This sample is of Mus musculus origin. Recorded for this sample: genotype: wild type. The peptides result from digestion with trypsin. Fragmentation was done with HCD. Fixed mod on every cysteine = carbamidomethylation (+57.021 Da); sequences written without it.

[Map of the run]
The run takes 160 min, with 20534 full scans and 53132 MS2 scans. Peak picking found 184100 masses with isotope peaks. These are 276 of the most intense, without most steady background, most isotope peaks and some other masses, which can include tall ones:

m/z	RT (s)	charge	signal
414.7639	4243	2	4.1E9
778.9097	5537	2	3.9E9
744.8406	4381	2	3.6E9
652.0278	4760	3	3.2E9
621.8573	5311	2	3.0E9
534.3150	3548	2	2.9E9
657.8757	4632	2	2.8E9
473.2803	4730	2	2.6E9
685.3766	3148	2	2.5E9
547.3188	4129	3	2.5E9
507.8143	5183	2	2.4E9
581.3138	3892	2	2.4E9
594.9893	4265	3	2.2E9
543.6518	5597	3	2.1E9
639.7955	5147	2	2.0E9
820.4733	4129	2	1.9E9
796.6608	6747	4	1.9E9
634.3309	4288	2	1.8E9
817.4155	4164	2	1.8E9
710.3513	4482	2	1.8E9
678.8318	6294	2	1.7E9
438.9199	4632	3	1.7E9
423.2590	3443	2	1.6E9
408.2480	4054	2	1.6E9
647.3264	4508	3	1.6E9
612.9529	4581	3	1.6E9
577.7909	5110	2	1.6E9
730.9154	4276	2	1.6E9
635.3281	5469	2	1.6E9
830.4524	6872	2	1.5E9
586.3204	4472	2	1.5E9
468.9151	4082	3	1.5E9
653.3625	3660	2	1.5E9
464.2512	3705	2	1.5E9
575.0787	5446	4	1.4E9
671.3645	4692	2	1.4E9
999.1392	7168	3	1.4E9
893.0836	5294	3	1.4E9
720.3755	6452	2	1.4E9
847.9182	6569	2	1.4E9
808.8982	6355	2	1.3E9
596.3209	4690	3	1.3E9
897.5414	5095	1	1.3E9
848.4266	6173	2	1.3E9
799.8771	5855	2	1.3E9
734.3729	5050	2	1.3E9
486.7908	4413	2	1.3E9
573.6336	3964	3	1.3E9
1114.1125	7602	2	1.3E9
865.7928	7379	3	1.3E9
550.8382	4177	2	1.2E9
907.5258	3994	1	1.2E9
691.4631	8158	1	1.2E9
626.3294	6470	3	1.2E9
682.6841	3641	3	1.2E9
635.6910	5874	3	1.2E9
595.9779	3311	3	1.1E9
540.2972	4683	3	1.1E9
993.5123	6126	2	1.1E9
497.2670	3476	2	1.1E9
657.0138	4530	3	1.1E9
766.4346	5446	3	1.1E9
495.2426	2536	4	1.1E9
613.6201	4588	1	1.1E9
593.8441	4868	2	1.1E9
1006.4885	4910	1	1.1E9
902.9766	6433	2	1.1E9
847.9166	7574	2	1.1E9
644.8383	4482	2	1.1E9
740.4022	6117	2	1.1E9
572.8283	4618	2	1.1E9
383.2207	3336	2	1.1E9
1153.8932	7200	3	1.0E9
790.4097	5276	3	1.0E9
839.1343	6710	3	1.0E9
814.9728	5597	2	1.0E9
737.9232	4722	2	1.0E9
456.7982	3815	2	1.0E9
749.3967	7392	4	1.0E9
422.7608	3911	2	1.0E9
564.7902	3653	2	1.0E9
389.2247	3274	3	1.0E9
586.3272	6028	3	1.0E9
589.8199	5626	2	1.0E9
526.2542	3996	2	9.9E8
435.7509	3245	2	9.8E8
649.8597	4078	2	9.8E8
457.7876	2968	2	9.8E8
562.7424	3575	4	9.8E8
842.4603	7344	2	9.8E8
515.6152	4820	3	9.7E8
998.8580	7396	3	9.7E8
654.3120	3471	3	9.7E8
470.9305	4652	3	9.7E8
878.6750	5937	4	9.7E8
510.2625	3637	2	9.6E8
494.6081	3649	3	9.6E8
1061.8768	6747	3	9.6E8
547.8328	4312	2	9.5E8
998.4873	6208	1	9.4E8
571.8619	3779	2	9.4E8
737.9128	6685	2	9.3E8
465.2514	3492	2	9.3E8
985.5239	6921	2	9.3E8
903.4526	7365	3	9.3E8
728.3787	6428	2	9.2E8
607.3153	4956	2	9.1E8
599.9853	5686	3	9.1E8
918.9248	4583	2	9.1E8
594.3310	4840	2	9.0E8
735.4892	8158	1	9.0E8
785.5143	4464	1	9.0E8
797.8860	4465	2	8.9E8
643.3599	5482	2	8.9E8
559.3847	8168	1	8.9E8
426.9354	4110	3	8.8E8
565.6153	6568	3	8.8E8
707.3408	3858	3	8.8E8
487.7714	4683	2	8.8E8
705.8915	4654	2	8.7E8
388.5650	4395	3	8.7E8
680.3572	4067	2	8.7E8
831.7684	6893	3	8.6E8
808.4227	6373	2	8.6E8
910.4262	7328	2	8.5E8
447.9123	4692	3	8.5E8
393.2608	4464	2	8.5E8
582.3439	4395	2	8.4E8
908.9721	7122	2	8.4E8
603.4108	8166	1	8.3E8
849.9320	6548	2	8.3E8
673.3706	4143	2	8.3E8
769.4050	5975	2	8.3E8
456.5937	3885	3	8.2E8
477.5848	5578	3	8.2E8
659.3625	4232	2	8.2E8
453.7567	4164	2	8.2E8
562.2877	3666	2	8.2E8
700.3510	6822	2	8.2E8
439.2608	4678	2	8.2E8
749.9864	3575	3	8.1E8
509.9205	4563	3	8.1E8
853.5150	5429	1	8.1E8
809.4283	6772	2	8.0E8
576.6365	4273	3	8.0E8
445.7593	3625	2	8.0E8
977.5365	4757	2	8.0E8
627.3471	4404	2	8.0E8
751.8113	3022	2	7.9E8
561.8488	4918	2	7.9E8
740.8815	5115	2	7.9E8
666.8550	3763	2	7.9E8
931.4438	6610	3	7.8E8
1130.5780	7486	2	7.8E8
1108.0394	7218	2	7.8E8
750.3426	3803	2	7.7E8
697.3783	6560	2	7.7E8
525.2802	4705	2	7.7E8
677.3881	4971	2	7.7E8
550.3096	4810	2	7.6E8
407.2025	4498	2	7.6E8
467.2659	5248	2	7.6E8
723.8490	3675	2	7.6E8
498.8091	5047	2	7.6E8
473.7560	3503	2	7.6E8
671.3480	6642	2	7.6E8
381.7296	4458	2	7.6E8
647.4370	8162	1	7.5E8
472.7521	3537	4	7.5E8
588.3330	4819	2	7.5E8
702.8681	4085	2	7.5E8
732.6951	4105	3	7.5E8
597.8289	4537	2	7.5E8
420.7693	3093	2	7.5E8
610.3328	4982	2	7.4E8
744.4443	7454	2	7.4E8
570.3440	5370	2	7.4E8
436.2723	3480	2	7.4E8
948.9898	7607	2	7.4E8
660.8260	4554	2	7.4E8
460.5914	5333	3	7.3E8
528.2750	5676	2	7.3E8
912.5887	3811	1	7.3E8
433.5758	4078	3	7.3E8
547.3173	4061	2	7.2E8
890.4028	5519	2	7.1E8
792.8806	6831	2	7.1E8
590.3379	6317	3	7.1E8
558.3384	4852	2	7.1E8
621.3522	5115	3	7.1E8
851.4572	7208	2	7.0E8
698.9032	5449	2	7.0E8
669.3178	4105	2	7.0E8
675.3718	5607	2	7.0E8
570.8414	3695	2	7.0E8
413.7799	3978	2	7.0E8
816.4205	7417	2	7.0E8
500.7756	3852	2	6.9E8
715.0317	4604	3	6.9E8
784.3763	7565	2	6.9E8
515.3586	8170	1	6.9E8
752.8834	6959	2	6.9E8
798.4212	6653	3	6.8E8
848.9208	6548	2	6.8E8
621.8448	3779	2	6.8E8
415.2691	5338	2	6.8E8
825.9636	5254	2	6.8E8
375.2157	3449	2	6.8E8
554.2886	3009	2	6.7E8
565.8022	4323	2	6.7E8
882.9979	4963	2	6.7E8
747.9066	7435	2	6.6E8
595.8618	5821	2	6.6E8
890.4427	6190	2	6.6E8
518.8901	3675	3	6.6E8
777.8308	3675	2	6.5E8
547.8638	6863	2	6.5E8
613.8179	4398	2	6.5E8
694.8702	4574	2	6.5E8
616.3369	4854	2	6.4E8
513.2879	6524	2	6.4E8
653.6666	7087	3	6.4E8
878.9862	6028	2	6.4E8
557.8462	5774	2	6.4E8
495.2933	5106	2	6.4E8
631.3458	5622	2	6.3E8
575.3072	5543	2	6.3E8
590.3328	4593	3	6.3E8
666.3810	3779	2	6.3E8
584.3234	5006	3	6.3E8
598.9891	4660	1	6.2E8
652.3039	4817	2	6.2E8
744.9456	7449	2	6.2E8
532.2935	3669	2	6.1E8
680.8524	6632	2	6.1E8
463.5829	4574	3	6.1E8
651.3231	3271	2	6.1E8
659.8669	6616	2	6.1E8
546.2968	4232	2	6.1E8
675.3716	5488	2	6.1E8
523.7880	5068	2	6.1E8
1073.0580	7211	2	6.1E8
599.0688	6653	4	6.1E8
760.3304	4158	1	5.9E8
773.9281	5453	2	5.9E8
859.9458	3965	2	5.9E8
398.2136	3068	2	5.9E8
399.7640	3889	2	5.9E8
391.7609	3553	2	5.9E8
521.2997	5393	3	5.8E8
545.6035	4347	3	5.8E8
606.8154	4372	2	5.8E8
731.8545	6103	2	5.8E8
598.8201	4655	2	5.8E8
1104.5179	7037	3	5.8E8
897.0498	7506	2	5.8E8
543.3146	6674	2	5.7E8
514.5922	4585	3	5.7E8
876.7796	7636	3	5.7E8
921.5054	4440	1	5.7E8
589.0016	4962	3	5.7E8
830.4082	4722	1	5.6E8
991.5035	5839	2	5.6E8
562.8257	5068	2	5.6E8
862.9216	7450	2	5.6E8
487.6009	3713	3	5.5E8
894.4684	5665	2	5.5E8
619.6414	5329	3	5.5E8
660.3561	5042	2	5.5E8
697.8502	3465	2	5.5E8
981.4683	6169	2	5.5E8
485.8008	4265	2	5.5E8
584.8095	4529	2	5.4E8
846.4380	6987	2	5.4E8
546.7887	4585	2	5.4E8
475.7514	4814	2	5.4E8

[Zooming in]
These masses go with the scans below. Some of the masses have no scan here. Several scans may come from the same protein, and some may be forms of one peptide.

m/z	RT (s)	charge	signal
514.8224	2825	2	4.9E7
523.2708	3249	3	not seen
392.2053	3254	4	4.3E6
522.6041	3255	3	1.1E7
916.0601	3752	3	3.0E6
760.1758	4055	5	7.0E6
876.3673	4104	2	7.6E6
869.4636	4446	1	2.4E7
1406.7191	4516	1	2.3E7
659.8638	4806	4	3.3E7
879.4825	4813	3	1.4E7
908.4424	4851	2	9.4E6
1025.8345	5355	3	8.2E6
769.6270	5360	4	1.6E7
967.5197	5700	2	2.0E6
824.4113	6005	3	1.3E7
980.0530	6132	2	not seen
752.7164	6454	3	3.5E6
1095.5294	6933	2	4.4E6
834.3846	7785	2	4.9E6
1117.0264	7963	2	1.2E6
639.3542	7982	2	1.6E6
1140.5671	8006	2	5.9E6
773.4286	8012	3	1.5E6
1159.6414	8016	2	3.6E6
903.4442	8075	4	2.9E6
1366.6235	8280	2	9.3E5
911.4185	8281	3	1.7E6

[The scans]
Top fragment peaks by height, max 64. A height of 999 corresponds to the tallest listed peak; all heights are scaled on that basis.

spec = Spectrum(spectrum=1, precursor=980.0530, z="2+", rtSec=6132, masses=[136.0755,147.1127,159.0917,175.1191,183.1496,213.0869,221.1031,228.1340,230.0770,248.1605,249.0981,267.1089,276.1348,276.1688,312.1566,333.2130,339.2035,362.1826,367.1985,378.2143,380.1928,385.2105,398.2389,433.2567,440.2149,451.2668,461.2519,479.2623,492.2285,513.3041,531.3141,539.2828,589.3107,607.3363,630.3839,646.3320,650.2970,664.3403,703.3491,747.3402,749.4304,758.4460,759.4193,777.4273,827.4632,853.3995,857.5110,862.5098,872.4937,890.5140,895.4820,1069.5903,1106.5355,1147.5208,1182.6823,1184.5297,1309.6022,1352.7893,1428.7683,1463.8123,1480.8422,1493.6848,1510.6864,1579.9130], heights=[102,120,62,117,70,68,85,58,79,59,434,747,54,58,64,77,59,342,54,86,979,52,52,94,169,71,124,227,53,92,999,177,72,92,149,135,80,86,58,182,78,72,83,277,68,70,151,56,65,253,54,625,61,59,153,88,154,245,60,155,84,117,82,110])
Suggested sequence: EHLVQGLLPDVQVPTSVK (prob. 0.99)
Protein: Structural maintenance of chromosomes flexible hinge domain-containing protein 1 (Smchd1, Q6P5D8)
Peak assignments: 531.31 y5, 380.19 b3, 267.11 b2, 1069.59 y10, 249.10 b2-H2O, 362.18 b3-H2O, 777.43 b7, 890.51 b8, 1352.79 y13, 479.26 b4, 539.28 int PDVQV, 440.21 int PDVQ, 1463.81 y14-NH3, 1182.68 y11, 857.51 y8, 630.38 y6, 646.33 b6-H2O, 461.25 b4-H2O, 147.11 y1, 1579.91 y15, 513.30 y5-H2O, 664.34 b6, 1480.84 y14, 759.42 b7-H2O, 749.43 a7, 333.21 y3, 589.31 b5-H2O, 758.45 y7, 451.27 a4, 213.09 int PD, 872.49 b8-H2O, 312.16 int PDV, 1428.77 b13, 228.13 int VQ, 398.24 int LVQG, 385.21 int VPTS

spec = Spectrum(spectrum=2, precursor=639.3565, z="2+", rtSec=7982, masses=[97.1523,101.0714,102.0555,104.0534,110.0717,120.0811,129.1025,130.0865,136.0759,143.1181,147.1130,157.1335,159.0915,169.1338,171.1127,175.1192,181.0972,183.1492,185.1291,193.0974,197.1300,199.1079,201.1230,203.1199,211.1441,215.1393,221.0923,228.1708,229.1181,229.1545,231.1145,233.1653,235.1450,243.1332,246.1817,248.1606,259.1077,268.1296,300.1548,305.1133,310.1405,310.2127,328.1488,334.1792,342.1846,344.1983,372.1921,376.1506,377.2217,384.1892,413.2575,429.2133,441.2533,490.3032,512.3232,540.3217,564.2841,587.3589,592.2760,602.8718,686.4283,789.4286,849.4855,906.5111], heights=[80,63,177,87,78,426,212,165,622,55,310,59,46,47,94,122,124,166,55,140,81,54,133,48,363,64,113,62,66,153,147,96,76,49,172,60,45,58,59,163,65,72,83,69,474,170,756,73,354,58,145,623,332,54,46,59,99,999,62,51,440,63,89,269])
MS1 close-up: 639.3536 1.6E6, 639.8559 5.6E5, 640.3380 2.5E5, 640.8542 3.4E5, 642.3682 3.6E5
Suggested sequence: (-17.03)-QFLGYVPIMVK (prob. 0.90)
Protein: DNA-directed RNA polymerase I subunit RPA2 (Polr1b, P70700)
Peak assignments: 587.36 y5, 372.19 b3, 429.21 b4, 136.08 immonium Y, 342.18 int PIM, 686.43 y6, 120.08 immonium F, 211.14 int PI, 377.22 y3, 441.25 int VPIM, 147.11 y1, 906.51 y8, 129.10 y1-H2O, 246.18 y2, 344.20 a3, 183.15 int PI-CO, 130.09 y1-NH3, 229.15 y2-NH3, 231.11 a2, 193.10 int GY-CO, 221.09 int GY, 564.28 a5, 171.11 int LG, 849.49 y7, 104.05 immonium M, 197.13 int VP, 310.21 int VPI, 101.07 immonium Q, 228.17 y2-H2O, 592.28 b5, 143.12 int LG-CO, 490.30 y4, 169.13 int VP-CO, 259.11 b2

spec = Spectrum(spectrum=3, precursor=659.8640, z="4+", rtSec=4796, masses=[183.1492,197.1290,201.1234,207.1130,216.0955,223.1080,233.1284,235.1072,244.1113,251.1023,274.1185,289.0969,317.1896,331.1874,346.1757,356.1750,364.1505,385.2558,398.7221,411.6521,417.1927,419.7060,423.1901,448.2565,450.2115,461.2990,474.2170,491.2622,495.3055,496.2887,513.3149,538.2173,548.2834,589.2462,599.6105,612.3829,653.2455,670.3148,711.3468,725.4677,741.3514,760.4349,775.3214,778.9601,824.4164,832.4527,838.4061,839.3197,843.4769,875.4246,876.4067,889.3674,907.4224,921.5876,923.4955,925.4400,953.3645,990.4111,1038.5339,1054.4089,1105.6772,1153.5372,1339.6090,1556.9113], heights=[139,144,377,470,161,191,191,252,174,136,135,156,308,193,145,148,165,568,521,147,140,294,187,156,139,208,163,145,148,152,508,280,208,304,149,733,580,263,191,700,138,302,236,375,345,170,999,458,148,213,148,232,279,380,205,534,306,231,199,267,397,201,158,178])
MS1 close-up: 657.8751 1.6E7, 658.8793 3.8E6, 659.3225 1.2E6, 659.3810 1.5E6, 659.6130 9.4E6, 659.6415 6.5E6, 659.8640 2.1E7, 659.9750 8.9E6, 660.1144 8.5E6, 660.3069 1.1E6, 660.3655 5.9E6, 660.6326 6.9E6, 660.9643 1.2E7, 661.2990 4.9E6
Suggested sequence: LSYAEVCQKPPKEPSPVLVQPLR selected as M+1 (prob. 0.90)
Protein: La-related protein 4 (Larp4, Q8BWW4)
Peak assignments: 612.38 y5, 725.47 y6, 385.26 y3, 513.31 y4, 1105.68 y10, 921.59 y8, 201.12 b2, 778.96 y14^2, 461.30 y8^2, 1556.91 y14, 364.15 int YAE, 496.29 y4-NH3, 495.31 y4-H2O, 346.18 b3-H2O, 417.19 int CQK

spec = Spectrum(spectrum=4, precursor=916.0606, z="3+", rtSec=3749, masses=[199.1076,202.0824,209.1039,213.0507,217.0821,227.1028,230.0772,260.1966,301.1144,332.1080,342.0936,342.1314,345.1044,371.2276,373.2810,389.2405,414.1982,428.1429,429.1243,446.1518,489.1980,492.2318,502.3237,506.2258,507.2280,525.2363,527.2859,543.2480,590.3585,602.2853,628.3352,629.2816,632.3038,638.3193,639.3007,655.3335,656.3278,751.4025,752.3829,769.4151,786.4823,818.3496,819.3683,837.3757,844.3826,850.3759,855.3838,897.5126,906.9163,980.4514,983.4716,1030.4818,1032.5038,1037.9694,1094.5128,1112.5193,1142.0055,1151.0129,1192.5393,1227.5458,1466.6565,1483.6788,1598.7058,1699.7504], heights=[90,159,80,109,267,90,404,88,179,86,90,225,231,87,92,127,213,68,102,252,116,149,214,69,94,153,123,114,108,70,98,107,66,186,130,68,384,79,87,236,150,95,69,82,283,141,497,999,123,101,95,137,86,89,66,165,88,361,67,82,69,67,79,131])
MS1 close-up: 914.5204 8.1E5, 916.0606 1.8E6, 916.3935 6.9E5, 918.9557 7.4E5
Suggested sequence: NDDTPEDFLTDQQDEKPEHSEEK (prob. 0.99)
Protein: Surfeit locus protein 2 (Surf2, P09926)
Peak assignments: 855.38 y7, 230.08 b2, 1151.01 y19^2, 446.15 b4, 345.10 b3, 342.13 int PED, 1112.52 y9, 202.08 a2, 492.23 y4, 850.38 y14^2, 1699.75 y14, 906.92 y15^2, 489.20 int PEDF, 213.05 b2-NH3, 629.28 y5, 429.12 b4-NH3, 980.45 y16^2, 983.47 y8, 1037.97 y17^2, 1142.01 y19-H2O^2, 332.11 int DDT, 1227.55 y10, 837.38 y7-H2O, 1598.71 y13, 602.29 int PEDFL, 1466.66 y12-NH3, 428.14 b4-H2O, 1192.54 y20-H2O^2, 1483.68 y12, 1094.51 y9-H2O

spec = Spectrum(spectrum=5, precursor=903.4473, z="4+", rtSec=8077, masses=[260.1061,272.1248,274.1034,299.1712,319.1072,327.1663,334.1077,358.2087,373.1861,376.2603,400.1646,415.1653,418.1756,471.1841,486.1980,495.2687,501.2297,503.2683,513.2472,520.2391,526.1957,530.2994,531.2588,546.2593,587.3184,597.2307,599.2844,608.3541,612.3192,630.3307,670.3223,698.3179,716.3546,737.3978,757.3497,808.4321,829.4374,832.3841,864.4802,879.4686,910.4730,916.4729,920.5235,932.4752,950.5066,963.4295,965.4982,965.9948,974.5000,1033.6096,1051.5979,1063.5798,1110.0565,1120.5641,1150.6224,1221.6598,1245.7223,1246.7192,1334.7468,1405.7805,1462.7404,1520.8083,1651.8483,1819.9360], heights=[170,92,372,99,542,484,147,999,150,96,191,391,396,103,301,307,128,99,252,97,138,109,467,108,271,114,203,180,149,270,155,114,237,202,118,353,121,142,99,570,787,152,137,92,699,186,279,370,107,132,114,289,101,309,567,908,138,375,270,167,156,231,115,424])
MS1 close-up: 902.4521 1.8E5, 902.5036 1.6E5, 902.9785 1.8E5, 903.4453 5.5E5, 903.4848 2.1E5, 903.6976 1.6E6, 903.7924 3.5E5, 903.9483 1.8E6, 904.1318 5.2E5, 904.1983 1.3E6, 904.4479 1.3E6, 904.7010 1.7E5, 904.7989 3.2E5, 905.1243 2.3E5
Suggested sequence: SACVLVSDMLGSATGDVQPAMDAIASLAAAELHPGGK (prob. 0.99)
Protein: Pumilio homolog 3 (Pum3, Q8BKS9)
Peak assignments: 358.21 y4, 1221.66 y13, 910.47 y19^2, 950.51 y10, 879.47 y9, 1150.62 y12, 319.11 b3, 531.26 b5, 1819.94 y19, 418.18 b4, 415.17 int PAMD, 274.10 int TGD, 965.99 y20-NH3^2, 808.43 y8, 495.27 y5, 965.50 y20-H2O^2, 1334.75 y14, 630.33 b6, 513.25 b5-H2O, 1520.81 y16, 599.28 int PAMDAI, 737.40 y7, 400.16 b4-H2O, 963.43 b9, 608.35 y6, 260.11 int CV, 1405.78 y15, 612.32 b6-H2O, 334.11 int SDM, 832.38 b8, 1651.85 y17, 974.50 y20^2, 1110.06 y23^2, 503.27 a5, 272.12 int GDV

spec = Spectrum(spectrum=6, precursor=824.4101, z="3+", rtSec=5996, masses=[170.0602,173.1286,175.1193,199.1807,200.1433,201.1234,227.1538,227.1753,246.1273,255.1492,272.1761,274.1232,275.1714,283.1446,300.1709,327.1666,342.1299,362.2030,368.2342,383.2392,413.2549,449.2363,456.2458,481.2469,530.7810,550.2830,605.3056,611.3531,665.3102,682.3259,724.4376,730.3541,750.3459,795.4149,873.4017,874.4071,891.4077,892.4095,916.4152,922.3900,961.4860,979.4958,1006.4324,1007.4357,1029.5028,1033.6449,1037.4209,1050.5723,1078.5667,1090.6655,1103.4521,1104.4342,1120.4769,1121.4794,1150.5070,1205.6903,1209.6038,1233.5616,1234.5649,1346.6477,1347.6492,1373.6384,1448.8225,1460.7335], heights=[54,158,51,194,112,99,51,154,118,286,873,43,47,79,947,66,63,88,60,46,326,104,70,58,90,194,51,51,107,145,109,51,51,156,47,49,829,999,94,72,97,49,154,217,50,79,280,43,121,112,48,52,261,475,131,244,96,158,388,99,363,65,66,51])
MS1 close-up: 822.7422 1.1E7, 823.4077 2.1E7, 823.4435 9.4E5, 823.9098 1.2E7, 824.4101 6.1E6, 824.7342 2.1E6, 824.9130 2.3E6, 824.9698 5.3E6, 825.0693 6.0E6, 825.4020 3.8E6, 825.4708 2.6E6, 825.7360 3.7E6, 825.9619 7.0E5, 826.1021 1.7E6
Suggested sequence: GRPNAADLPSVMLLNGDCSENLK (prob. 0.90)
Protein: Clustered mitochondria protein homolog (Cluh, A0A0R4J140)
Peak assignments: 795.41 b8, 682.33 b7, 1078.57 b11, 961.49 b10-H2O, 1209.60 b12, 530.78 b11-H2O^2, 922.39 y8, 481.25 b10-H2O^2, 605.31 b12^2, 750.35 y6, 979.50 b10, 1050.57 a11

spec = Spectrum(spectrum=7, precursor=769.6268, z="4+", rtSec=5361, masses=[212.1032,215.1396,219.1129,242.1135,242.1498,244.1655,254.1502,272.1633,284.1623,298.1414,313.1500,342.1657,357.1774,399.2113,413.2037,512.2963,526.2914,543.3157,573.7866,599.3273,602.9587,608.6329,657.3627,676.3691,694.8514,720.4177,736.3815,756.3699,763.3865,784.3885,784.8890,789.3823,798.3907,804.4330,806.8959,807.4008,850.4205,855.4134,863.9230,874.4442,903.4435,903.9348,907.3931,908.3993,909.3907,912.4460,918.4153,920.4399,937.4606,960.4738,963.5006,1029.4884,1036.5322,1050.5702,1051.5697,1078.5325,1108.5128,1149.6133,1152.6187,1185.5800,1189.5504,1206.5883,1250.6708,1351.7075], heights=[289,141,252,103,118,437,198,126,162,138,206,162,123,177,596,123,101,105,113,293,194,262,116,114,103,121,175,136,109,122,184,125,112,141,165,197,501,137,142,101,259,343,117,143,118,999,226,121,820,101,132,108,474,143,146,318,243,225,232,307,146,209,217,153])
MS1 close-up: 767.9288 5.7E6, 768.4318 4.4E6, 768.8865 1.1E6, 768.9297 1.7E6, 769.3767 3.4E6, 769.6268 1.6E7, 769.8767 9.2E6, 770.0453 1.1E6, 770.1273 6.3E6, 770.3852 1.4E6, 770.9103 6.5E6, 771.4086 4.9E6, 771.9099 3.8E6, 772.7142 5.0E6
Suggested sequence: LTSLQNFSSCLPNTCTTLVSNHSLSHR selected as M+1 (prob. 0.99)
Protein: Cell division cycle protein 27 homolog (Cdc27, A2A6Q5)
Peak assignments: 912.45 y16^2, 937.46 y8, 850.42 y7, 1036.53 y9, 903.93 y16-NH3^2, 599.33 y5, 212.10 int PN, 608.63 y16^3, 903.44 y16-H2O^2, 1149.61 y10, 1250.67 y11, 313.15 int PNT, 807.40 y14^2 iso1, 399.21 y3, 736.38 y6, 806.90 y14^2, 284.16 b3-H2O, 1351.71 y12, 863.92 y15^2, 215.14 b2, 804.43 b7, 855.41 y15-NH3^2, 756.37 y13^2, 512.30 y4, 920.44 y8-NH3, 242.15 int LQ, 657.36 b6, 676.37 y12^2, 798.39 y14-NH3^2, 543.32 b5, 960.47 b9-H2O, 526.29 b5-NH3, 874.44 b8-NH3

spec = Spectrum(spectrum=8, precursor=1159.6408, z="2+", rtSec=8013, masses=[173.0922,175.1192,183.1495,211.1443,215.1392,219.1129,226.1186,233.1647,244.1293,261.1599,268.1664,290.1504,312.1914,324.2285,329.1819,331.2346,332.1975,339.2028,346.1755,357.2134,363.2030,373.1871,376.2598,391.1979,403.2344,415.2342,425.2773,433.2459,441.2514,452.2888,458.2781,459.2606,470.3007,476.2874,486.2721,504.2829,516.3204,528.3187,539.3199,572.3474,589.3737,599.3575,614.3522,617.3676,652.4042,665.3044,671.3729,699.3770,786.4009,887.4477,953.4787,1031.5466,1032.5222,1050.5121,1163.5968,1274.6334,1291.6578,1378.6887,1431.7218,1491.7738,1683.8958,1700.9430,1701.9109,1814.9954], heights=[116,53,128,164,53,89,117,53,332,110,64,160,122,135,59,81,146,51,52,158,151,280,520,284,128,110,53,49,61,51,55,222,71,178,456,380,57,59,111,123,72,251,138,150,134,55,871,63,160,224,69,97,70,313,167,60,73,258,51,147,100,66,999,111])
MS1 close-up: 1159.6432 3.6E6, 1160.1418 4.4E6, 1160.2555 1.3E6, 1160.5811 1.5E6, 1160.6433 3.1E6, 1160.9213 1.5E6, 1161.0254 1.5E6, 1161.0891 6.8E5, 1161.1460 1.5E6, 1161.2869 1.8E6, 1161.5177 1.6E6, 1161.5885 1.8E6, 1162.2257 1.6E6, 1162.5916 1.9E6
Suggested sequence: TAAFLLPILSQIYTDGPGEALK (prob. 0.99)
Protein: ATP-dependent RNA helicase DDX3Y (Ddx3y, Q62095)
Peak assignments: 1701.91 y16, 671.37 y7, 486.27 b5-H2O, 504.28 b5, 244.13 b3, 1050.51 y10, 391.20 b4, 373.19 b4-H2O, 1378.69 y13, 599.36 b6-H2O, 887.45 y9, 476.29 a5, 1163.60 y11, 211.14 int LP, 290.15 int AAF, 786.40 y8, 363.20 a4, 617.37 b6, 1491.77 y14, 332.20 int AFL, 614.35 y6, 324.23 int LLP, 652.40 int PILSQI, 183.15 int LP-CO, 403.23 int AAFL, 226.12 b3-H2O, 173.09 b2, 539.32 int PILSQ, 1815.00 y17, 261.16 int FL, 1683.90 y16-H2O, 219.11 int AF, 331.23 y3, 1291.66 y12, 589.37 a6, 1274.63 y12-NH3, 329.18 int LSQ, 233.16 int FL-CO

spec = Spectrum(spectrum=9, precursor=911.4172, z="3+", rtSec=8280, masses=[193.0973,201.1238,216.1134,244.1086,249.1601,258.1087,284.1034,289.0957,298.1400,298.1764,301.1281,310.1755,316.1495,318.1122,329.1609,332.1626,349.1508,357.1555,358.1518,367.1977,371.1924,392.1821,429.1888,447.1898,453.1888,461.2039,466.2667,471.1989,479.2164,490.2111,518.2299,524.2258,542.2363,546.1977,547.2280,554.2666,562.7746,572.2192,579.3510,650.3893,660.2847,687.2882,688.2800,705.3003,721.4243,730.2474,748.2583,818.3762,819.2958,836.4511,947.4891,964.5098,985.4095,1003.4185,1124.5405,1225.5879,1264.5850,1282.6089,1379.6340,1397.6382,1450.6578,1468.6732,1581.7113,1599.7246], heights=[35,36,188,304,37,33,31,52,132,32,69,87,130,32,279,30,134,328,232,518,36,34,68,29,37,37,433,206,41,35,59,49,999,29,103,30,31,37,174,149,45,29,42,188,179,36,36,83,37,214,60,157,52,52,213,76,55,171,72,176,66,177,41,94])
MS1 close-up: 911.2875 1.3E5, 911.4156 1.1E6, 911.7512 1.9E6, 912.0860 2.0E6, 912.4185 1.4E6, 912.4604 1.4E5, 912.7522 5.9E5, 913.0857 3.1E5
Suggested sequence: (+42.01)-AGWNAYIDSLMADGTCQDAAIVGYK (prob. 0.99)
Protein: Profilin-1 (Pfn1, P62962)
Peak assignments: 542.24 b5, 367.20 y3, 466.27 y4, 357.16 b3, 244.11 int GW, 329.16 a3, 358.15 int GWN, 836.45 y8, 1124.54 y10, 471.20 b4, 705.30 b6, 216.11 int GW-CO, 721.42 y7, 1468.67 y14, 1397.64 y13, 579.35 y5, 1282.61 y12, 964.51 y9, 650.39 y6, 349.15 int NAY, 298.14 int IDS-H2O, 316.15 int IDS, 1599.72 y15, 310.18 y2, 818.38 b7, 1225.59 y11, 1379.63 y13-H2O, 301.13 int WN, 429.19 int GWNA, 947.49 y9-NH3, 1003.42 b9-NH3, 289.10 int CQ, 524.23 b5-H2O, 479.22 int YIDS, 1581.71 y15-H2O, 453.19 b4-H2O, 371.19 int DAAI, 201.12 int SL, 392.18 int YID, 258.11 int DAA, 318.11 int MAD, 562.77 y10^2, 332.16 int SLM, 554.27 y10-NH3^2, 687.29 b6-H2O, 447.19 int DSLM

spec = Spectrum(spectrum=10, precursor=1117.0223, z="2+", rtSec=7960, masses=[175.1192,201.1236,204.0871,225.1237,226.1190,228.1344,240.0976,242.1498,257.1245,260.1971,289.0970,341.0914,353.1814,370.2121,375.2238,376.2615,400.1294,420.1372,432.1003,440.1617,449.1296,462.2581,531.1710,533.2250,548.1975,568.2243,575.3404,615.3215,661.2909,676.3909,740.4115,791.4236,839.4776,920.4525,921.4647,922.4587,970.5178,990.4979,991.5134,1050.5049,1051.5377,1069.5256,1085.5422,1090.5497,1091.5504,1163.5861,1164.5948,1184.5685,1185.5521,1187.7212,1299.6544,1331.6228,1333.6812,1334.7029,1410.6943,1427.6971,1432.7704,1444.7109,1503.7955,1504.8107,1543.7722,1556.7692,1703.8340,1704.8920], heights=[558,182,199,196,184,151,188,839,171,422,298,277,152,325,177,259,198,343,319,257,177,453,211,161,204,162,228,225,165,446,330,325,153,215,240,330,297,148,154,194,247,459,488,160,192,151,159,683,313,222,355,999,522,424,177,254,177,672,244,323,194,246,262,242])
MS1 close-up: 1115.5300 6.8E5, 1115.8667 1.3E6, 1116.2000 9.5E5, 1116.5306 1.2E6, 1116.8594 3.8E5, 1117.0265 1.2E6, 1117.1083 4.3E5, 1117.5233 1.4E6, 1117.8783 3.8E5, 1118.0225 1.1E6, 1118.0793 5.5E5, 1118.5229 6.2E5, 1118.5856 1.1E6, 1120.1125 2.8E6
Suggested sequence: LQQCCVIFDFMDTLSDLK (prob. 0.99)
Protein: Serine/threonine-protein phosphatase 2A 56 kDa regulatory subunit epsilon isoform (Ppp2r5e, Q61151)
Peak assignments: 1331.62 y11, 242.15 b2, 1184.57 y10, 1444.71 y12, 1069.53 y9, 462.26 y4, 676.39 y6, 260.20 y2, 420.14 int CCV, 922.46 y8, 791.42 y7, 370.21 b3, 1703.83 y14, 1427.70 y12-NH3, 575.34 y5, 548.20 int QCCV, 225.12 b2-NH3, 1543.77 y13, 375.22 y3, 449.13 int QCC, 533.23 int CCVI, 353.18 b3-NH3

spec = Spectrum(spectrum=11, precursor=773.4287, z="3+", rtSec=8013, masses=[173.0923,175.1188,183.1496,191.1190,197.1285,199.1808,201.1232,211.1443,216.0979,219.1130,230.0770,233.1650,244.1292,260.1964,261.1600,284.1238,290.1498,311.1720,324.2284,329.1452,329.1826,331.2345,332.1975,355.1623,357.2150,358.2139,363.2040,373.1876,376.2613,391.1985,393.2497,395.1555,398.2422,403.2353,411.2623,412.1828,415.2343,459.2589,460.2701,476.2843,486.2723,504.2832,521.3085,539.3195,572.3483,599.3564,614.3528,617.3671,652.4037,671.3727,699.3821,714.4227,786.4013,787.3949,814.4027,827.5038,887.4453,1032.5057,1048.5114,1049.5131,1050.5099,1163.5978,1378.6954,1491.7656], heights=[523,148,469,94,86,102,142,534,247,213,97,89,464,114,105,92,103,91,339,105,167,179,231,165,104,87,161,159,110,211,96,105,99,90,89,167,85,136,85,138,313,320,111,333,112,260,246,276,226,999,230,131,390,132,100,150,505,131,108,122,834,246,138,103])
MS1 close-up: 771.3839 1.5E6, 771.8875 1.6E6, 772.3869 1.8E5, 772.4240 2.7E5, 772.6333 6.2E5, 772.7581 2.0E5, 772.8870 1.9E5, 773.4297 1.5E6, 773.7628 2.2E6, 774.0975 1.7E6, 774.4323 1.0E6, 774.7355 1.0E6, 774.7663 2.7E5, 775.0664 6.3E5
Same neutral mass as scan 8, at another charge and at about the same time. Recurring here: scan 8's y6, y7, y8, y9, y10, y11, y13 and y14.
Suggested sequence: TAAFLLPILSQIYTDGPGEALK (prob. 0.99)
Protein: ATP-dependent RNA helicase DDX3Y (Ddx3y, Q62095)
Peak assignments: 671.37 y7, 1050.51 y10, 211.14 int LP, 173.09 b2, 887.45 y9, 183.15 int LP-CO, 244.13 b3, 786.40 y8, 324.23 int LLP, 539.32 int PILSQ, 504.28 b5, 486.27 b5-H2O, 617.37 b6, 599.36 b6-H2O, 216.10 int SQ, 614.35 y6, 1163.60 y11, 332.20 int AFL, 652.40 int PILSQI, 219.11 int AF, 391.20 b4, 331.23 y3, 329.18 int LSQ, 355.16 int PGEA, 363.20 a4, 373.19 b4-H2O, 827.50 b8, 201.12 int LS, 1378.70 y13, 476.28 a5, 1032.51 y10-H2O, 714.42 b7, 260.20 y2, 261.16 int FL, 1491.77 y14, 290.15 int AAF, 191.12 int AF-CO, 284.12 int PGE, 311.17 int LSQ-H2O, 403.24 int AAFL, 411.26 int PILS, 233.17 int FL-CO

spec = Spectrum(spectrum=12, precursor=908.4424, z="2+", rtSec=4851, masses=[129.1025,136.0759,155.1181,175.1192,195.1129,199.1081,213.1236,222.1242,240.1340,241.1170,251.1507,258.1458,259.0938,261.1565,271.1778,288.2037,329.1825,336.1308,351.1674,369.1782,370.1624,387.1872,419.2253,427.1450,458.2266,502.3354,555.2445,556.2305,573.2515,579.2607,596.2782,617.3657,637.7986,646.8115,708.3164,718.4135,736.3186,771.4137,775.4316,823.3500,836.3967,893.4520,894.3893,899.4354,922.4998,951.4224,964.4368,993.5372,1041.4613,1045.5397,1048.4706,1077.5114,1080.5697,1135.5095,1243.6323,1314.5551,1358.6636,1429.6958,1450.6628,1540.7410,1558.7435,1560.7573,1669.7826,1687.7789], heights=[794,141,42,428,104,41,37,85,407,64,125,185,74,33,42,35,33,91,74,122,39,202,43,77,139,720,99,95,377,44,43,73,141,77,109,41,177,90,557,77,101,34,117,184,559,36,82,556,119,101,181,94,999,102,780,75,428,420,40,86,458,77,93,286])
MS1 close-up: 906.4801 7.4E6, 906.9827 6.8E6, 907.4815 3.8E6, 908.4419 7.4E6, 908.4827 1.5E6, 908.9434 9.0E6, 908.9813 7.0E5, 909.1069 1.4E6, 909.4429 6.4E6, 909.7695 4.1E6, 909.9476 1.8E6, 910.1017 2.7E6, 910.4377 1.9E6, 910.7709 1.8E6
Suggested sequence: KEEADYSAFGTDTLIR (prob. 0.99)
Protein: Partitioning defective 6 homolog beta (Pard6b, Q9JK83)
Peak assignments: 1080.57 y10, 1243.63 y11, 502.34 y4, 922.50 y8, 775.43 y7, 993.54 y9, 1558.74 y14, 175.12 y1, 1358.66 y12, 1429.70 y13, 240.13 b2-H2O, 573.25 b5, 1687.78 y15, 387.19 b3, 258.15 b2, 899.44 precursor-H2O^2, 736.32 b6, 136.08 immonium Y, 458.23 b4, 369.18 b3-H2O, 1041.46 b9, 894.39 b8, 555.24 b5-H2O, 556.23 b5-NH3, 1669.78 y15-H2O, 1540.74 y14-H2O, 823.35 b7, 1314.56 b12, 259.09 int EE, 617.37 y5, 241.12 b2-NH3, 271.18 y2-NH3, 718.41 y6, 370.16 b3-NH3, 288.20 y2

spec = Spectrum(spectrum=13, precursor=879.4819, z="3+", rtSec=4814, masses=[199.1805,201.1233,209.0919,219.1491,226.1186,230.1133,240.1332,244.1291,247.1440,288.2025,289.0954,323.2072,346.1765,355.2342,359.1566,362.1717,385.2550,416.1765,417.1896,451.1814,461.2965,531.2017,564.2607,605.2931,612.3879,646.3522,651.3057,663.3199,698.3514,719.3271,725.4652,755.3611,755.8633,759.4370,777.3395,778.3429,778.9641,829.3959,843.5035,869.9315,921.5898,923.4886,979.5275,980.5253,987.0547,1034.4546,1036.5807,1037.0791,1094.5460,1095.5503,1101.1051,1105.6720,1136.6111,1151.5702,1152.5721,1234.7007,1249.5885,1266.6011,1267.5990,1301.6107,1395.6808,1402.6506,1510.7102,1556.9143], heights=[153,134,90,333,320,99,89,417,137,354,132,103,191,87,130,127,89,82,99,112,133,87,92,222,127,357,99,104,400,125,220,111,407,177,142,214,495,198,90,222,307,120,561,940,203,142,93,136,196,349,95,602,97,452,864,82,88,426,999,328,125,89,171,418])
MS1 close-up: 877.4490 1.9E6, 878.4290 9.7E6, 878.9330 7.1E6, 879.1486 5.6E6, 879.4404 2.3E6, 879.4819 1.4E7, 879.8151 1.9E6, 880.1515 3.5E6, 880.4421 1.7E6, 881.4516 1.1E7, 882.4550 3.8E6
Suggested sequence: LSYAEVCQKPPKEPSPVLVQPLR selected as M+1 (prob. 0.99)
Protein: La-related protein 4 (Larp4, Q8BWW4)
Peak assignments: 1105.67 y10, 778.96 y14^2, 1556.91 y14, 288.20 y2, 921.59 y8, 725.47 y6, 987.05 y17^2, 346.18 b3-H2O, 1037.08 y18^2 iso1, 201.12 b2, 461.30 y8^2, 612.39 y5, 451.18 int SYAE, 323.21 int KPP, 417.19 int CQK, 1136.61 y20^2, 1101.11 y19^2, 1036.58 y18^2, 564.26 b5, 385.26 y3, 1234.70 y11

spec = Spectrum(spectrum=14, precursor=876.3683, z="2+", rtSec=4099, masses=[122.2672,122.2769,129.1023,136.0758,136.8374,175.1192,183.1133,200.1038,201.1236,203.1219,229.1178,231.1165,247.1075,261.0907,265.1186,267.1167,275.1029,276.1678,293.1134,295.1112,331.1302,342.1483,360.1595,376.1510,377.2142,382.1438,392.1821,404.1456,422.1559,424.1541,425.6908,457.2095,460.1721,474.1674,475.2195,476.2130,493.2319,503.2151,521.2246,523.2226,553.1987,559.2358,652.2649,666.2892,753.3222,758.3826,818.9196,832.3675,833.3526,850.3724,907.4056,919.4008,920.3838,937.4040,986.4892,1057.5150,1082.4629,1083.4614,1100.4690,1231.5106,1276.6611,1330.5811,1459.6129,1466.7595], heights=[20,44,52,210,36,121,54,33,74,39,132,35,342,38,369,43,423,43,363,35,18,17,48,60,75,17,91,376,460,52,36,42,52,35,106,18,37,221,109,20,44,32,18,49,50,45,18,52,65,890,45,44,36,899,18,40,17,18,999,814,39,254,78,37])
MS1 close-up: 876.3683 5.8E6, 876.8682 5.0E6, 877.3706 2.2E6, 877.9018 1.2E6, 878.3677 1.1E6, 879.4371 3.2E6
Suggested sequence: EYEVMYSPSCETTR (prob. 0.99)
Protein: La-related protein 4 (Larp4, Q8BWW4)
Peak assignments: 1100.47 y9, 937.40 y8, 850.37 y7, 1231.51 y10, 422.16 b3, 275.10 b2-H2O, 404.15 b3-H2O, 265.12 a2, 293.11 b2, 1330.58 y11, 503.22 b4-H2O, 136.08 immonium Y, 229.12 int EV, 175.12 y1, 521.22 b4, 392.18 int YEV, 1459.61 y12, 377.21 y3, 201.12 int EV-CO, 833.35 y7-NH3, 832.37 y7-H2O, 753.32 y6, 666.29 y5, 360.16 int EVM, 919.40 y8-H2O, 276.17 y2, 267.12 int MY-CO, 203.12 int VM-CO, 493.23 a4, 425.69 y7^2, 920.38 y8-NH3, 295.11 int MY, 231.12 int VM, 474.17 int PSCE, 523.22 int YEVM, 652.26 b5, 1083.46 y9-H2O iso1, 382.14 int MYS, 1082.46 y9-H2O, 342.15 int EVM-H2O

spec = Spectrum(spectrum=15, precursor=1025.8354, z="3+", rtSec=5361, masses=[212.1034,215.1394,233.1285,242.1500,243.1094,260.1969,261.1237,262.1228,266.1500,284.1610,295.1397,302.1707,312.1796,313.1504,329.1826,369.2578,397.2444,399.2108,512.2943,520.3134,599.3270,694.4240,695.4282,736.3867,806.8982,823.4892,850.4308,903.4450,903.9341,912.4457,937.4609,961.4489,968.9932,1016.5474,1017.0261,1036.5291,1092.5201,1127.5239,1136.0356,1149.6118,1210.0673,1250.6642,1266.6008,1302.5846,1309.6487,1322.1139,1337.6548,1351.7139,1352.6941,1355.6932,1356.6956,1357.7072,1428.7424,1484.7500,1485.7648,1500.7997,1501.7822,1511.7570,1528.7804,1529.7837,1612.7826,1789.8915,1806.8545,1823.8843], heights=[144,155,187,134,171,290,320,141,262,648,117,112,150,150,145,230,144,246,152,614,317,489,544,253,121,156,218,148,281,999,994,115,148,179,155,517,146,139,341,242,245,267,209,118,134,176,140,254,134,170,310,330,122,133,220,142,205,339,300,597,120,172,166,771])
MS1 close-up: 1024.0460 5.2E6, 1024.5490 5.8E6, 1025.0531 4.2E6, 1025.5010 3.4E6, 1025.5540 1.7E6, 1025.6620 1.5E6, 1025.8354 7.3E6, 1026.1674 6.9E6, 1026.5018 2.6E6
Suggested sequence: LTSLQNFSSCLPNTCTTLVSNHSLSHR selected as M+1 (prob. 0.98)
Protein: Cell division cycle protein 27 homolog (Cdc27, A2A6Q5)
Peak assignments: 912.45 y16^2, 937.46 y8, 1823.88 y16, 284.16 b3-H2O, 1036.53 y9, 1136.04 y20^2, 599.33 y5, 903.93 y16-NH3^2, 1250.66 y11, 1351.71 y12, 736.39 y6, 399.21 y3, 1149.61 y10, 850.43 y7, 1266.60 y22^2, 1322.11 y23-NH3^2, 243.11 int QN, 1806.85 y16-NH3, 215.14 b2, 512.29 y4, 312.18 y2, 313.15 int PNT, 968.99 y17^2, 903.45 y16-H2O^2, 1092.52 y19^2, 329.18 int SLQ, 397.24 b4-H2O, 212.10 int PN, 1127.52 y20-NH3^2, 242.15 int LQ, 806.90 y14^2, 1612.78 y14, 295.14 int PNT-H2O, 302.17 b3

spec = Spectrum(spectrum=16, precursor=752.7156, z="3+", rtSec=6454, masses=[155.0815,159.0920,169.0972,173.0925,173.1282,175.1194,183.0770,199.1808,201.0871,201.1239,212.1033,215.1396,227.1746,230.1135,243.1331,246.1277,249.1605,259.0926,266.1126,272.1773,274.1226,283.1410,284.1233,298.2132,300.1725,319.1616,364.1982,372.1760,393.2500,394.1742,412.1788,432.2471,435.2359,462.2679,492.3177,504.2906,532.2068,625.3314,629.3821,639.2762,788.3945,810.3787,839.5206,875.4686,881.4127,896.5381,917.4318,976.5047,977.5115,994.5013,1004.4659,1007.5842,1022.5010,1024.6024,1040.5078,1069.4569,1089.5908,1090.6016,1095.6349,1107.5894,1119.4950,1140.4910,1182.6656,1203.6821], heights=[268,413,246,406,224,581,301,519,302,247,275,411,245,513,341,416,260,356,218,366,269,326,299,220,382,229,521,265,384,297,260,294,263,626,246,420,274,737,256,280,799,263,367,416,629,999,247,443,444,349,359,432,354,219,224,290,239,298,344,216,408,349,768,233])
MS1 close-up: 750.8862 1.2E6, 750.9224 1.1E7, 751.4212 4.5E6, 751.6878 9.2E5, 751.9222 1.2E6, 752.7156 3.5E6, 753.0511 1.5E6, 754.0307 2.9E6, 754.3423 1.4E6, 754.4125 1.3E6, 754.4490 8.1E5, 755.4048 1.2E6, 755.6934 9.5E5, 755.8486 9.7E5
Suggested sequence: EATQCIEELSAQGPLHVFVK (prob. 0.90)
Protein: Eukaryotic translation initiation factor 4 gamma 3 (Eif4g3, Q80XI3)
Peak assignments: 896.54 y8, 1182.67 y11, 1007.58 y9-NH3, 504.29 y9-NH3^2, 173.09 a2, 393.25 y3, 839.52 y7, 1095.63 y10, 283.14 int QGP, 201.09 b2, 183.08 b2-H2O, 284.12 b3-H2O, 532.21 int CIEE, 372.18 int IEE, 412.18 b4-H2O, 629.38 y5, 492.32 y4, 1024.60 y9

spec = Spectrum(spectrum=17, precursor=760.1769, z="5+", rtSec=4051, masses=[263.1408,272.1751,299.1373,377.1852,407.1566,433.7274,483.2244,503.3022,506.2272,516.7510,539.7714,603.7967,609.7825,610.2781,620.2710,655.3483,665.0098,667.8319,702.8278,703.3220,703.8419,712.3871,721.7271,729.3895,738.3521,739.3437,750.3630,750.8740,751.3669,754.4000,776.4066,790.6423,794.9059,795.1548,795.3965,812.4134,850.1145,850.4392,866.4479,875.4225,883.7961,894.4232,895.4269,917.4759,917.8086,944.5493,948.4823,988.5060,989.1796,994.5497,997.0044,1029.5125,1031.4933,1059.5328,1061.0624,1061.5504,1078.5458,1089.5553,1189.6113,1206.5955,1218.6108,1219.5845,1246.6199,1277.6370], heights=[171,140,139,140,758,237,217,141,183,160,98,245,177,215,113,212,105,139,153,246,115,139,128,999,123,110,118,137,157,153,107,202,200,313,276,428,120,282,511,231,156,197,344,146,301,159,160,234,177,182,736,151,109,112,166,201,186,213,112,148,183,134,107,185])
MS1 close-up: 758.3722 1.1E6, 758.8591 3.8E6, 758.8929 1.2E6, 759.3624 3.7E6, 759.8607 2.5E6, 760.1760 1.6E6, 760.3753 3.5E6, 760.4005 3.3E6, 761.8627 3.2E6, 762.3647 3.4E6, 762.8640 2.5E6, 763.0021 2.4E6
Suggested sequence: DQYVNPNSQTTLGQEKPSEQEISEVKHPETINR selected as M+1 (prob. 0.95)
Protein: Brefeldin A-inhibited guanine nucleotide-exchange protein 1 (Arfgef1, G3X9K3)
Peak assignments: 729.39 y6, 407.16 b3, 997.00 y17^2, 866.45 y7, 812.41 y21^3, 917.81 y24^3 iso1, 433.73 y7^2, 988.51 y17-NH3^2, 655.35 y11^2, 506.23 b4, 994.55 y8, 989.18 y26^3, 263.14 int YV, 1061.06 y18^2, 948.48 y16^2, 883.80 y23^3, 917.48 y24^3, 503.30 y4, 377.19 int YVN, 299.14 int PNS, 850.11 y22^3, 620.27 b5, 1059.53 y28^3, 1189.61 y20^2, 776.41 y13^2, 665.01 y17^3

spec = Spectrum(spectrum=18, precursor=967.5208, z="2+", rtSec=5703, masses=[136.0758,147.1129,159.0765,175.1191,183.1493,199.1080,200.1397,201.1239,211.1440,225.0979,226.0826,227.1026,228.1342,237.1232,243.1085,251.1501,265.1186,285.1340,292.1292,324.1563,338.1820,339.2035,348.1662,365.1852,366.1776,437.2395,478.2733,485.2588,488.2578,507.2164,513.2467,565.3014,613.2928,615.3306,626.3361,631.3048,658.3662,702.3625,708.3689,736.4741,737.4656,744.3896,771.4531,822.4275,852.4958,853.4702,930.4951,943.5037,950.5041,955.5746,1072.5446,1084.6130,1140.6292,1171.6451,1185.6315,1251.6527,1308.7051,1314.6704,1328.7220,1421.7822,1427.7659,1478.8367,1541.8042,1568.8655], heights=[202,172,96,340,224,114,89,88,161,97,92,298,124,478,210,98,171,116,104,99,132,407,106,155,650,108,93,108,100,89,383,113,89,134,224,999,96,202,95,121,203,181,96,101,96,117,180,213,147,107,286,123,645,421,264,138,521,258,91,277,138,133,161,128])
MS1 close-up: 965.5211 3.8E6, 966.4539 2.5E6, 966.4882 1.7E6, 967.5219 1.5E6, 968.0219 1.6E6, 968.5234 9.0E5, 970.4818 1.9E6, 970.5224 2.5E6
Suggested sequence: DIHFLHSEALLAVAQNR (prob. 0.99)
Protein: WD repeat-containing protein 46 (Wdr46, Q9Z0H1)
Peak assignments: 366.18 b3, 1308.71 y12, 1171.65 y11, 513.25 b4, 175.12 y1, 1421.78 y13, 626.34 b5, 338.18 a3, 1568.87 y14, 1084.61 y10, 853.47 y15^2, 955.57 y9, 348.17 b3-H2O, 488.26 y4, 771.45 y7, 658.37 y6, 201.12 a2

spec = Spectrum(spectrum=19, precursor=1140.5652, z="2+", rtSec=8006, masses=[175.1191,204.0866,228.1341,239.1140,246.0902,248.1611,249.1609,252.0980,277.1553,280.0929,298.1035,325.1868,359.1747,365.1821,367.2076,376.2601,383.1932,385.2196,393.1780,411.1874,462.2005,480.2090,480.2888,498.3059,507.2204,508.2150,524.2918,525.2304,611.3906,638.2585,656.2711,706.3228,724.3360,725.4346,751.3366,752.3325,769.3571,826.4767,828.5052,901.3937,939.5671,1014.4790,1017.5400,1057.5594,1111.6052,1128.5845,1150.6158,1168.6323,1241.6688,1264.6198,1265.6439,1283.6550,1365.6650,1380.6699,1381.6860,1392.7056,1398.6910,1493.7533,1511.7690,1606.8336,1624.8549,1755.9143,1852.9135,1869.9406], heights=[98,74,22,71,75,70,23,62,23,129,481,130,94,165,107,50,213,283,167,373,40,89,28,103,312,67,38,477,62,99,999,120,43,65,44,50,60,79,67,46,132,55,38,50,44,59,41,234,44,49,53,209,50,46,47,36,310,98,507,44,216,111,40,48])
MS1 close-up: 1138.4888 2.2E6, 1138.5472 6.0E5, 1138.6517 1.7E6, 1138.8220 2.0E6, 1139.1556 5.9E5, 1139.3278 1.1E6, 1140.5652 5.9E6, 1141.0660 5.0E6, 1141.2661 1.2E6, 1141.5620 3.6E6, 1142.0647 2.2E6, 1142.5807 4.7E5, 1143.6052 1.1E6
Suggested sequence: (+27.99)-DGPLNMILDDGGDLTNLIHTK (prob. 0.85)
Protein: Adenosylhomocysteinase (Ahcy, P50247)
Peak assignments: 656.27 b6, 1511.77 y14, 298.10 b3, 525.23 b5, 411.19 b4, 507.22 b5-H2O, 1398.69 y13, 385.22 y3, 1168.63 y11, 1624.85 y15, 383.19 a4, 1283.66 y12, 393.18 b4-H2O, 939.57 y8, 325.19 int PLN, 280.09 b3-H2O, 1755.91 y16, 367.21 y3-H2O, 498.31 y4, 638.26 b6-H2O, 1493.75 y14-H2O, 359.17 int LNM, 826.48 y7, 246.09 int NM, 239.11 int HT, 248.16 y2, 725.43 y6, 611.39 y5, 769.36 b7, 1265.64 y12-H2O, 752.33 b7-NH3, 1869.94 y17, 1380.67 y13-H2O, 751.34 b7-H2O, 1606.83 y15-H2O, 1111.61 y10, 1150.62 y11-H2O, 1852.91 y17-NH3, 480.29 y4-H2O, 228.13 int LN

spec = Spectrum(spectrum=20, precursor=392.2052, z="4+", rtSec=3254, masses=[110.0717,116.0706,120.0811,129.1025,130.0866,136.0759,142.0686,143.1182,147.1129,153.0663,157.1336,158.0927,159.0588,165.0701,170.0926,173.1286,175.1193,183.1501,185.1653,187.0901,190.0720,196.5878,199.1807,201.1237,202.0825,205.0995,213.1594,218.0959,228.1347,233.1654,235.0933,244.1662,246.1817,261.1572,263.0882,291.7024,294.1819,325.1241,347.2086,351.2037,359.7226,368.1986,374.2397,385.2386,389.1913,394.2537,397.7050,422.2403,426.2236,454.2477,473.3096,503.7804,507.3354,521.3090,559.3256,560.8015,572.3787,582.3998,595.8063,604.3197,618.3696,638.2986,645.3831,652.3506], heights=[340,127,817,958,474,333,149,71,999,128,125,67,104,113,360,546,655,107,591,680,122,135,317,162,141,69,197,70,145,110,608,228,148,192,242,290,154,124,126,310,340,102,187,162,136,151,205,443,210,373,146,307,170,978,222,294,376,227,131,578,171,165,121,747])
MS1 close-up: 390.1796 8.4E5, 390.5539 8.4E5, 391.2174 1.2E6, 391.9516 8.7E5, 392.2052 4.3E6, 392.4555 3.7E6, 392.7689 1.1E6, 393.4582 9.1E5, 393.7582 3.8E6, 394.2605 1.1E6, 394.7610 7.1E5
Suggested sequence: NMLSNVLRPDNHR (prob. 0.99)
Protein: Partitioning defective 6 homolog beta (Pard6b, Q9JK83)
Peak assignments: 652.35 y11-NH3^2, 175.12 y1, 604.32 y10^2, 454.25 y7^2, 110.07 immonium H, 503.78 y8^2, 560.80 y9^2, 426.22 y3, 397.71 y6^2, 638.30 y5, 389.19 y6-NH3^2, 595.81 y10-NH3^2, 218.10 a2, 205.10 y3-NH3^2, 158.09 y1-NH3

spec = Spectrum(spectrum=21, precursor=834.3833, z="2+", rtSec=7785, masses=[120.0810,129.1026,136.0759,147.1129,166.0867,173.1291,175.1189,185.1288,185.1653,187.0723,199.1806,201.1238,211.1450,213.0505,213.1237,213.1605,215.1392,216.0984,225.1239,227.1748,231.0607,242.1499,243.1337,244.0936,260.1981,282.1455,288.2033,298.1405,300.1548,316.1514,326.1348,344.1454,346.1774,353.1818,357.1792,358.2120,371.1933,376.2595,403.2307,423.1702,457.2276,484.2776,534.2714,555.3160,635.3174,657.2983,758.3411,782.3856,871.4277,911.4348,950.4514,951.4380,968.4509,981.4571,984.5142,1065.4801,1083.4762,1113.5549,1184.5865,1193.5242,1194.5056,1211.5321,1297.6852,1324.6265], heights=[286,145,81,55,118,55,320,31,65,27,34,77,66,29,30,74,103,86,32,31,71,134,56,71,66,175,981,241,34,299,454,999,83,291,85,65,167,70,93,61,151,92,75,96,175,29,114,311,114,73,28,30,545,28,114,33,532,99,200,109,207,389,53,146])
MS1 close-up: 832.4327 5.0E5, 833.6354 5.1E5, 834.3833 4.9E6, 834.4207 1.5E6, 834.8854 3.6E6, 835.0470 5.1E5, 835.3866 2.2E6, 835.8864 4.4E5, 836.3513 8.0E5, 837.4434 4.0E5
Suggested sequence: (+27.99)-DSLLQDGEFTMDLR (prob. 0.85)
Protein: Profilin-1 (Pfn1, P62962)
Peak assignments: 344.15 b3, 288.20 y2, 968.45 y8, 1083.48 y9, 326.13 b3-H2O, 1211.53 y10, 175.12 y1, 782.39 y6, 316.15 a3, 120.08 immonium F, 1194.51 y10-NH3, 635.32 y5, 457.23 b4, 1324.63 y11, 242.15 int LQ, 1193.52 y10-H2O, 403.23 y3, 216.10 int QD-CO, 357.18 int LQD, 201.12 int SL, 534.27 y4, 911.43 y7, 231.06 b2, 244.09 int QD, 173.13 int SL-CO, 199.18 int LL-CO, 227.17 int LL, 213.05 b2-H2O, 187.07 int GE

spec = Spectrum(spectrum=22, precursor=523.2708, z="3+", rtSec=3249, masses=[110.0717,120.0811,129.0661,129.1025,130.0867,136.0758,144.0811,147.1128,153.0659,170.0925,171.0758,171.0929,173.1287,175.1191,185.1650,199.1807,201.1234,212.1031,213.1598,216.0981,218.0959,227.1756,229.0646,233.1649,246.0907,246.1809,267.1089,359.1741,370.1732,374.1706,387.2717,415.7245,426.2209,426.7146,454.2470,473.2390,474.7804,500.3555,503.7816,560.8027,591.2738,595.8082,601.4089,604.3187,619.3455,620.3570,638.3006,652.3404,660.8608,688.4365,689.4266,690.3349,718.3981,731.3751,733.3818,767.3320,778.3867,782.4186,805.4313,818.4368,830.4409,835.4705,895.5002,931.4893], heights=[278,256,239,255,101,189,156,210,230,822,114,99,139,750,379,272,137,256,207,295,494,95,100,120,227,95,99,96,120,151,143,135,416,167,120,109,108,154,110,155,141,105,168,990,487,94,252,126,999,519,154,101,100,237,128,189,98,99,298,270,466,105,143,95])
Suggested sequence: NMLSNVLRPDNHR selected as M+2 (prob. 0.99)
Protein: Partitioning defective 6 homolog beta (Pard6b, Q9JK83)
Peak assignments: 660.86 y11^2, 604.32 y10^2, 175.12 y1, 218.10 a2, 426.22 y3, 110.07 immonium H, 638.30 y5, 246.09 b2, 560.80 y9^2, 454.25 y7^2, 503.78 y8^2, 595.81 y10-NH3^2, 229.06 b2-NH3, 359.17 b3

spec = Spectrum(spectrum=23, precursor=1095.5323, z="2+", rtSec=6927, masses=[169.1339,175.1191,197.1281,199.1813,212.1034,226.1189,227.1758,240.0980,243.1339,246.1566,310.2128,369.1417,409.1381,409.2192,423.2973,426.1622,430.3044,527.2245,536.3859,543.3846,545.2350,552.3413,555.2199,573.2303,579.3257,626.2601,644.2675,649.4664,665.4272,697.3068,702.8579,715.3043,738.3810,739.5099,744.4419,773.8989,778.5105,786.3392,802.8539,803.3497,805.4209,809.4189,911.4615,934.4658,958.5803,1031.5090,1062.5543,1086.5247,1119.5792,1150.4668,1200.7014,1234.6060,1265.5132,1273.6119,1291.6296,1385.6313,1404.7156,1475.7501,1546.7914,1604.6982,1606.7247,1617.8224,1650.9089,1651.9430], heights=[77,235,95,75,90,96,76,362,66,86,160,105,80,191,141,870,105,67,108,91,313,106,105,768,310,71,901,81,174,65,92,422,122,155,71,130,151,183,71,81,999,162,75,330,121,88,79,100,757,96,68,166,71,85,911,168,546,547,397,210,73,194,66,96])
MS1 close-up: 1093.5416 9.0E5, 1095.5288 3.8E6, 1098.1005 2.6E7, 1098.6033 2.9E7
Suggested sequence: (-17.03)-QQEGFAAALGDGKEPEGIFSR (prob. 0.99)
Protein: Large ribosomal subunit protein bL20m (Mrpl20, Q9CQL4)
Peak assignments: 805.42 y7, 1291.63 y12, 644.27 b6, 426.16 b4, 573.23 b5, 1119.58 y10, 1475.75 y14, 1404.72 y13, 715.30 b7, 1546.79 y15, 240.10 b2, 934.47 y8, 545.24 a5, 579.33 y5, 175.12 y1, 1617.82 y16, 409.22 y3, 786.34 b8, 1385.63 b14, 1234.61 y11, 809.42 y16^2, 773.90 y15^2, 738.38 y14^2, 555.22 b5-H2O, 369.14 b3, 1086.52 precursor-H2O^2, 702.86 y13^2, 212.10 a2, 1273.61 y12-H2O, 409.14 b4-NH3, 1062.55 y9, 911.46 y18^2, 626.26 b6-H2O

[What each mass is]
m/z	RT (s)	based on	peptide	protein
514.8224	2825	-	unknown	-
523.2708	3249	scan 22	NMLSNVLRPDNHR selected as M+2	Pard6b
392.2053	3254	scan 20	NMLSNVLRPDNHR	Pard6b
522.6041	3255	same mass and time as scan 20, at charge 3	NMLSNVLRPDNHR	Pard6b
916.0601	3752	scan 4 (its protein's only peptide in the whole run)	NDDTPEDFLTDQQDEKPEHSEEK	Surf2 (rests on one peptide)
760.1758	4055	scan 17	DQYVNPNSQTTLGQEKPSEQEISEVKHPETINR selected as M+1	Arfgef1
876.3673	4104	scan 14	EYEVMYSPSCETTR	Larp4
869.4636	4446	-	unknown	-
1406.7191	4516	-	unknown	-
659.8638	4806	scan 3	LSYAEVCQKPPKEPSPVLVQPLR selected as M+1	Larp4
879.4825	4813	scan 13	LSYAEVCQKPPKEPSPVLVQPLR selected as M+1	Larp4
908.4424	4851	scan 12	KEEADYSAFGTDTLIR	Pard6b
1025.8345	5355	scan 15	LTSLQNFSSCLPNTCTTLVSNHSLSHR selected as M+1	Cdc27
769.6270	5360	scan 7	LTSLQNFSSCLPNTCTTLVSNHSLSHR selected as M+1	Cdc27
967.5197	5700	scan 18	DIHFLHSEALLAVAQNR	Wdr46
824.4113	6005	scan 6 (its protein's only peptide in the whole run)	GRPNAADLPSVMLLNGDCSENLK	Cluh (rests on one peptide)
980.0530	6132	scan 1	EHLVQGLLPDVQVPTSVK	Smchd1
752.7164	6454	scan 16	EATQCIEELSAQGPLHVFVK	Eif4g3
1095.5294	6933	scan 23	(-17.03)-QQEGFAAALGDGKEPEGIFSR	Mrpl20
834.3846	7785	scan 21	(+27.99)-DSLLQDGEFTMDLR	Pfn1
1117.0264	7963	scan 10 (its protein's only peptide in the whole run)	LQQCCVIFDFMDTLSDLK	Ppp2r5e (rests on one peptide)
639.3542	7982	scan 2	(-17.03)-QFLGYVPIMVK	Polr1b
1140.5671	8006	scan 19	(+27.99)-DGPLNMILDDGGDLTNLIHTK	Ahcy
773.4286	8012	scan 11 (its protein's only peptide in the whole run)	TAAFLLPILSQIYTDGPGEALK	Ddx3y (rests on one peptide)
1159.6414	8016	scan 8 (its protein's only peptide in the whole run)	TAAFLLPILSQIYTDGPGEALK	Ddx3y (rests on one peptide)
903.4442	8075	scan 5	SACVLVSDMLGSATGDVQPAMDAIASLAAAELHPGGK	Pum3
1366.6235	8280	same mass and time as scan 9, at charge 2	(+42.01)-AGWNAYIDSLMADGTCQDAAIVGYK	Pfn1
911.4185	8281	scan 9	(+42.01)-AGWNAYIDSLMADGTCQDAAIVGYK	Pfn1

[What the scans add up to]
- Scans 3, 13 and 14: 2 peptides of La-related protein 4 (Larp4, Q8BWW4). These scans cover residues 63-76 and 612-634 of its 719 residues.
- Scans 9 and 21: 2 peptides of Profilin-1 (Pfn1, P62962). These scans cover residues 2-26 and 76-89 of its 140 residues.
- Scans 12, 20 and 22: 2 peptides of Partitioning defective 6 homolog beta (Pard6b, Q9JK83). These scans cover residues 96-111 and 114-126 of its 371 residues.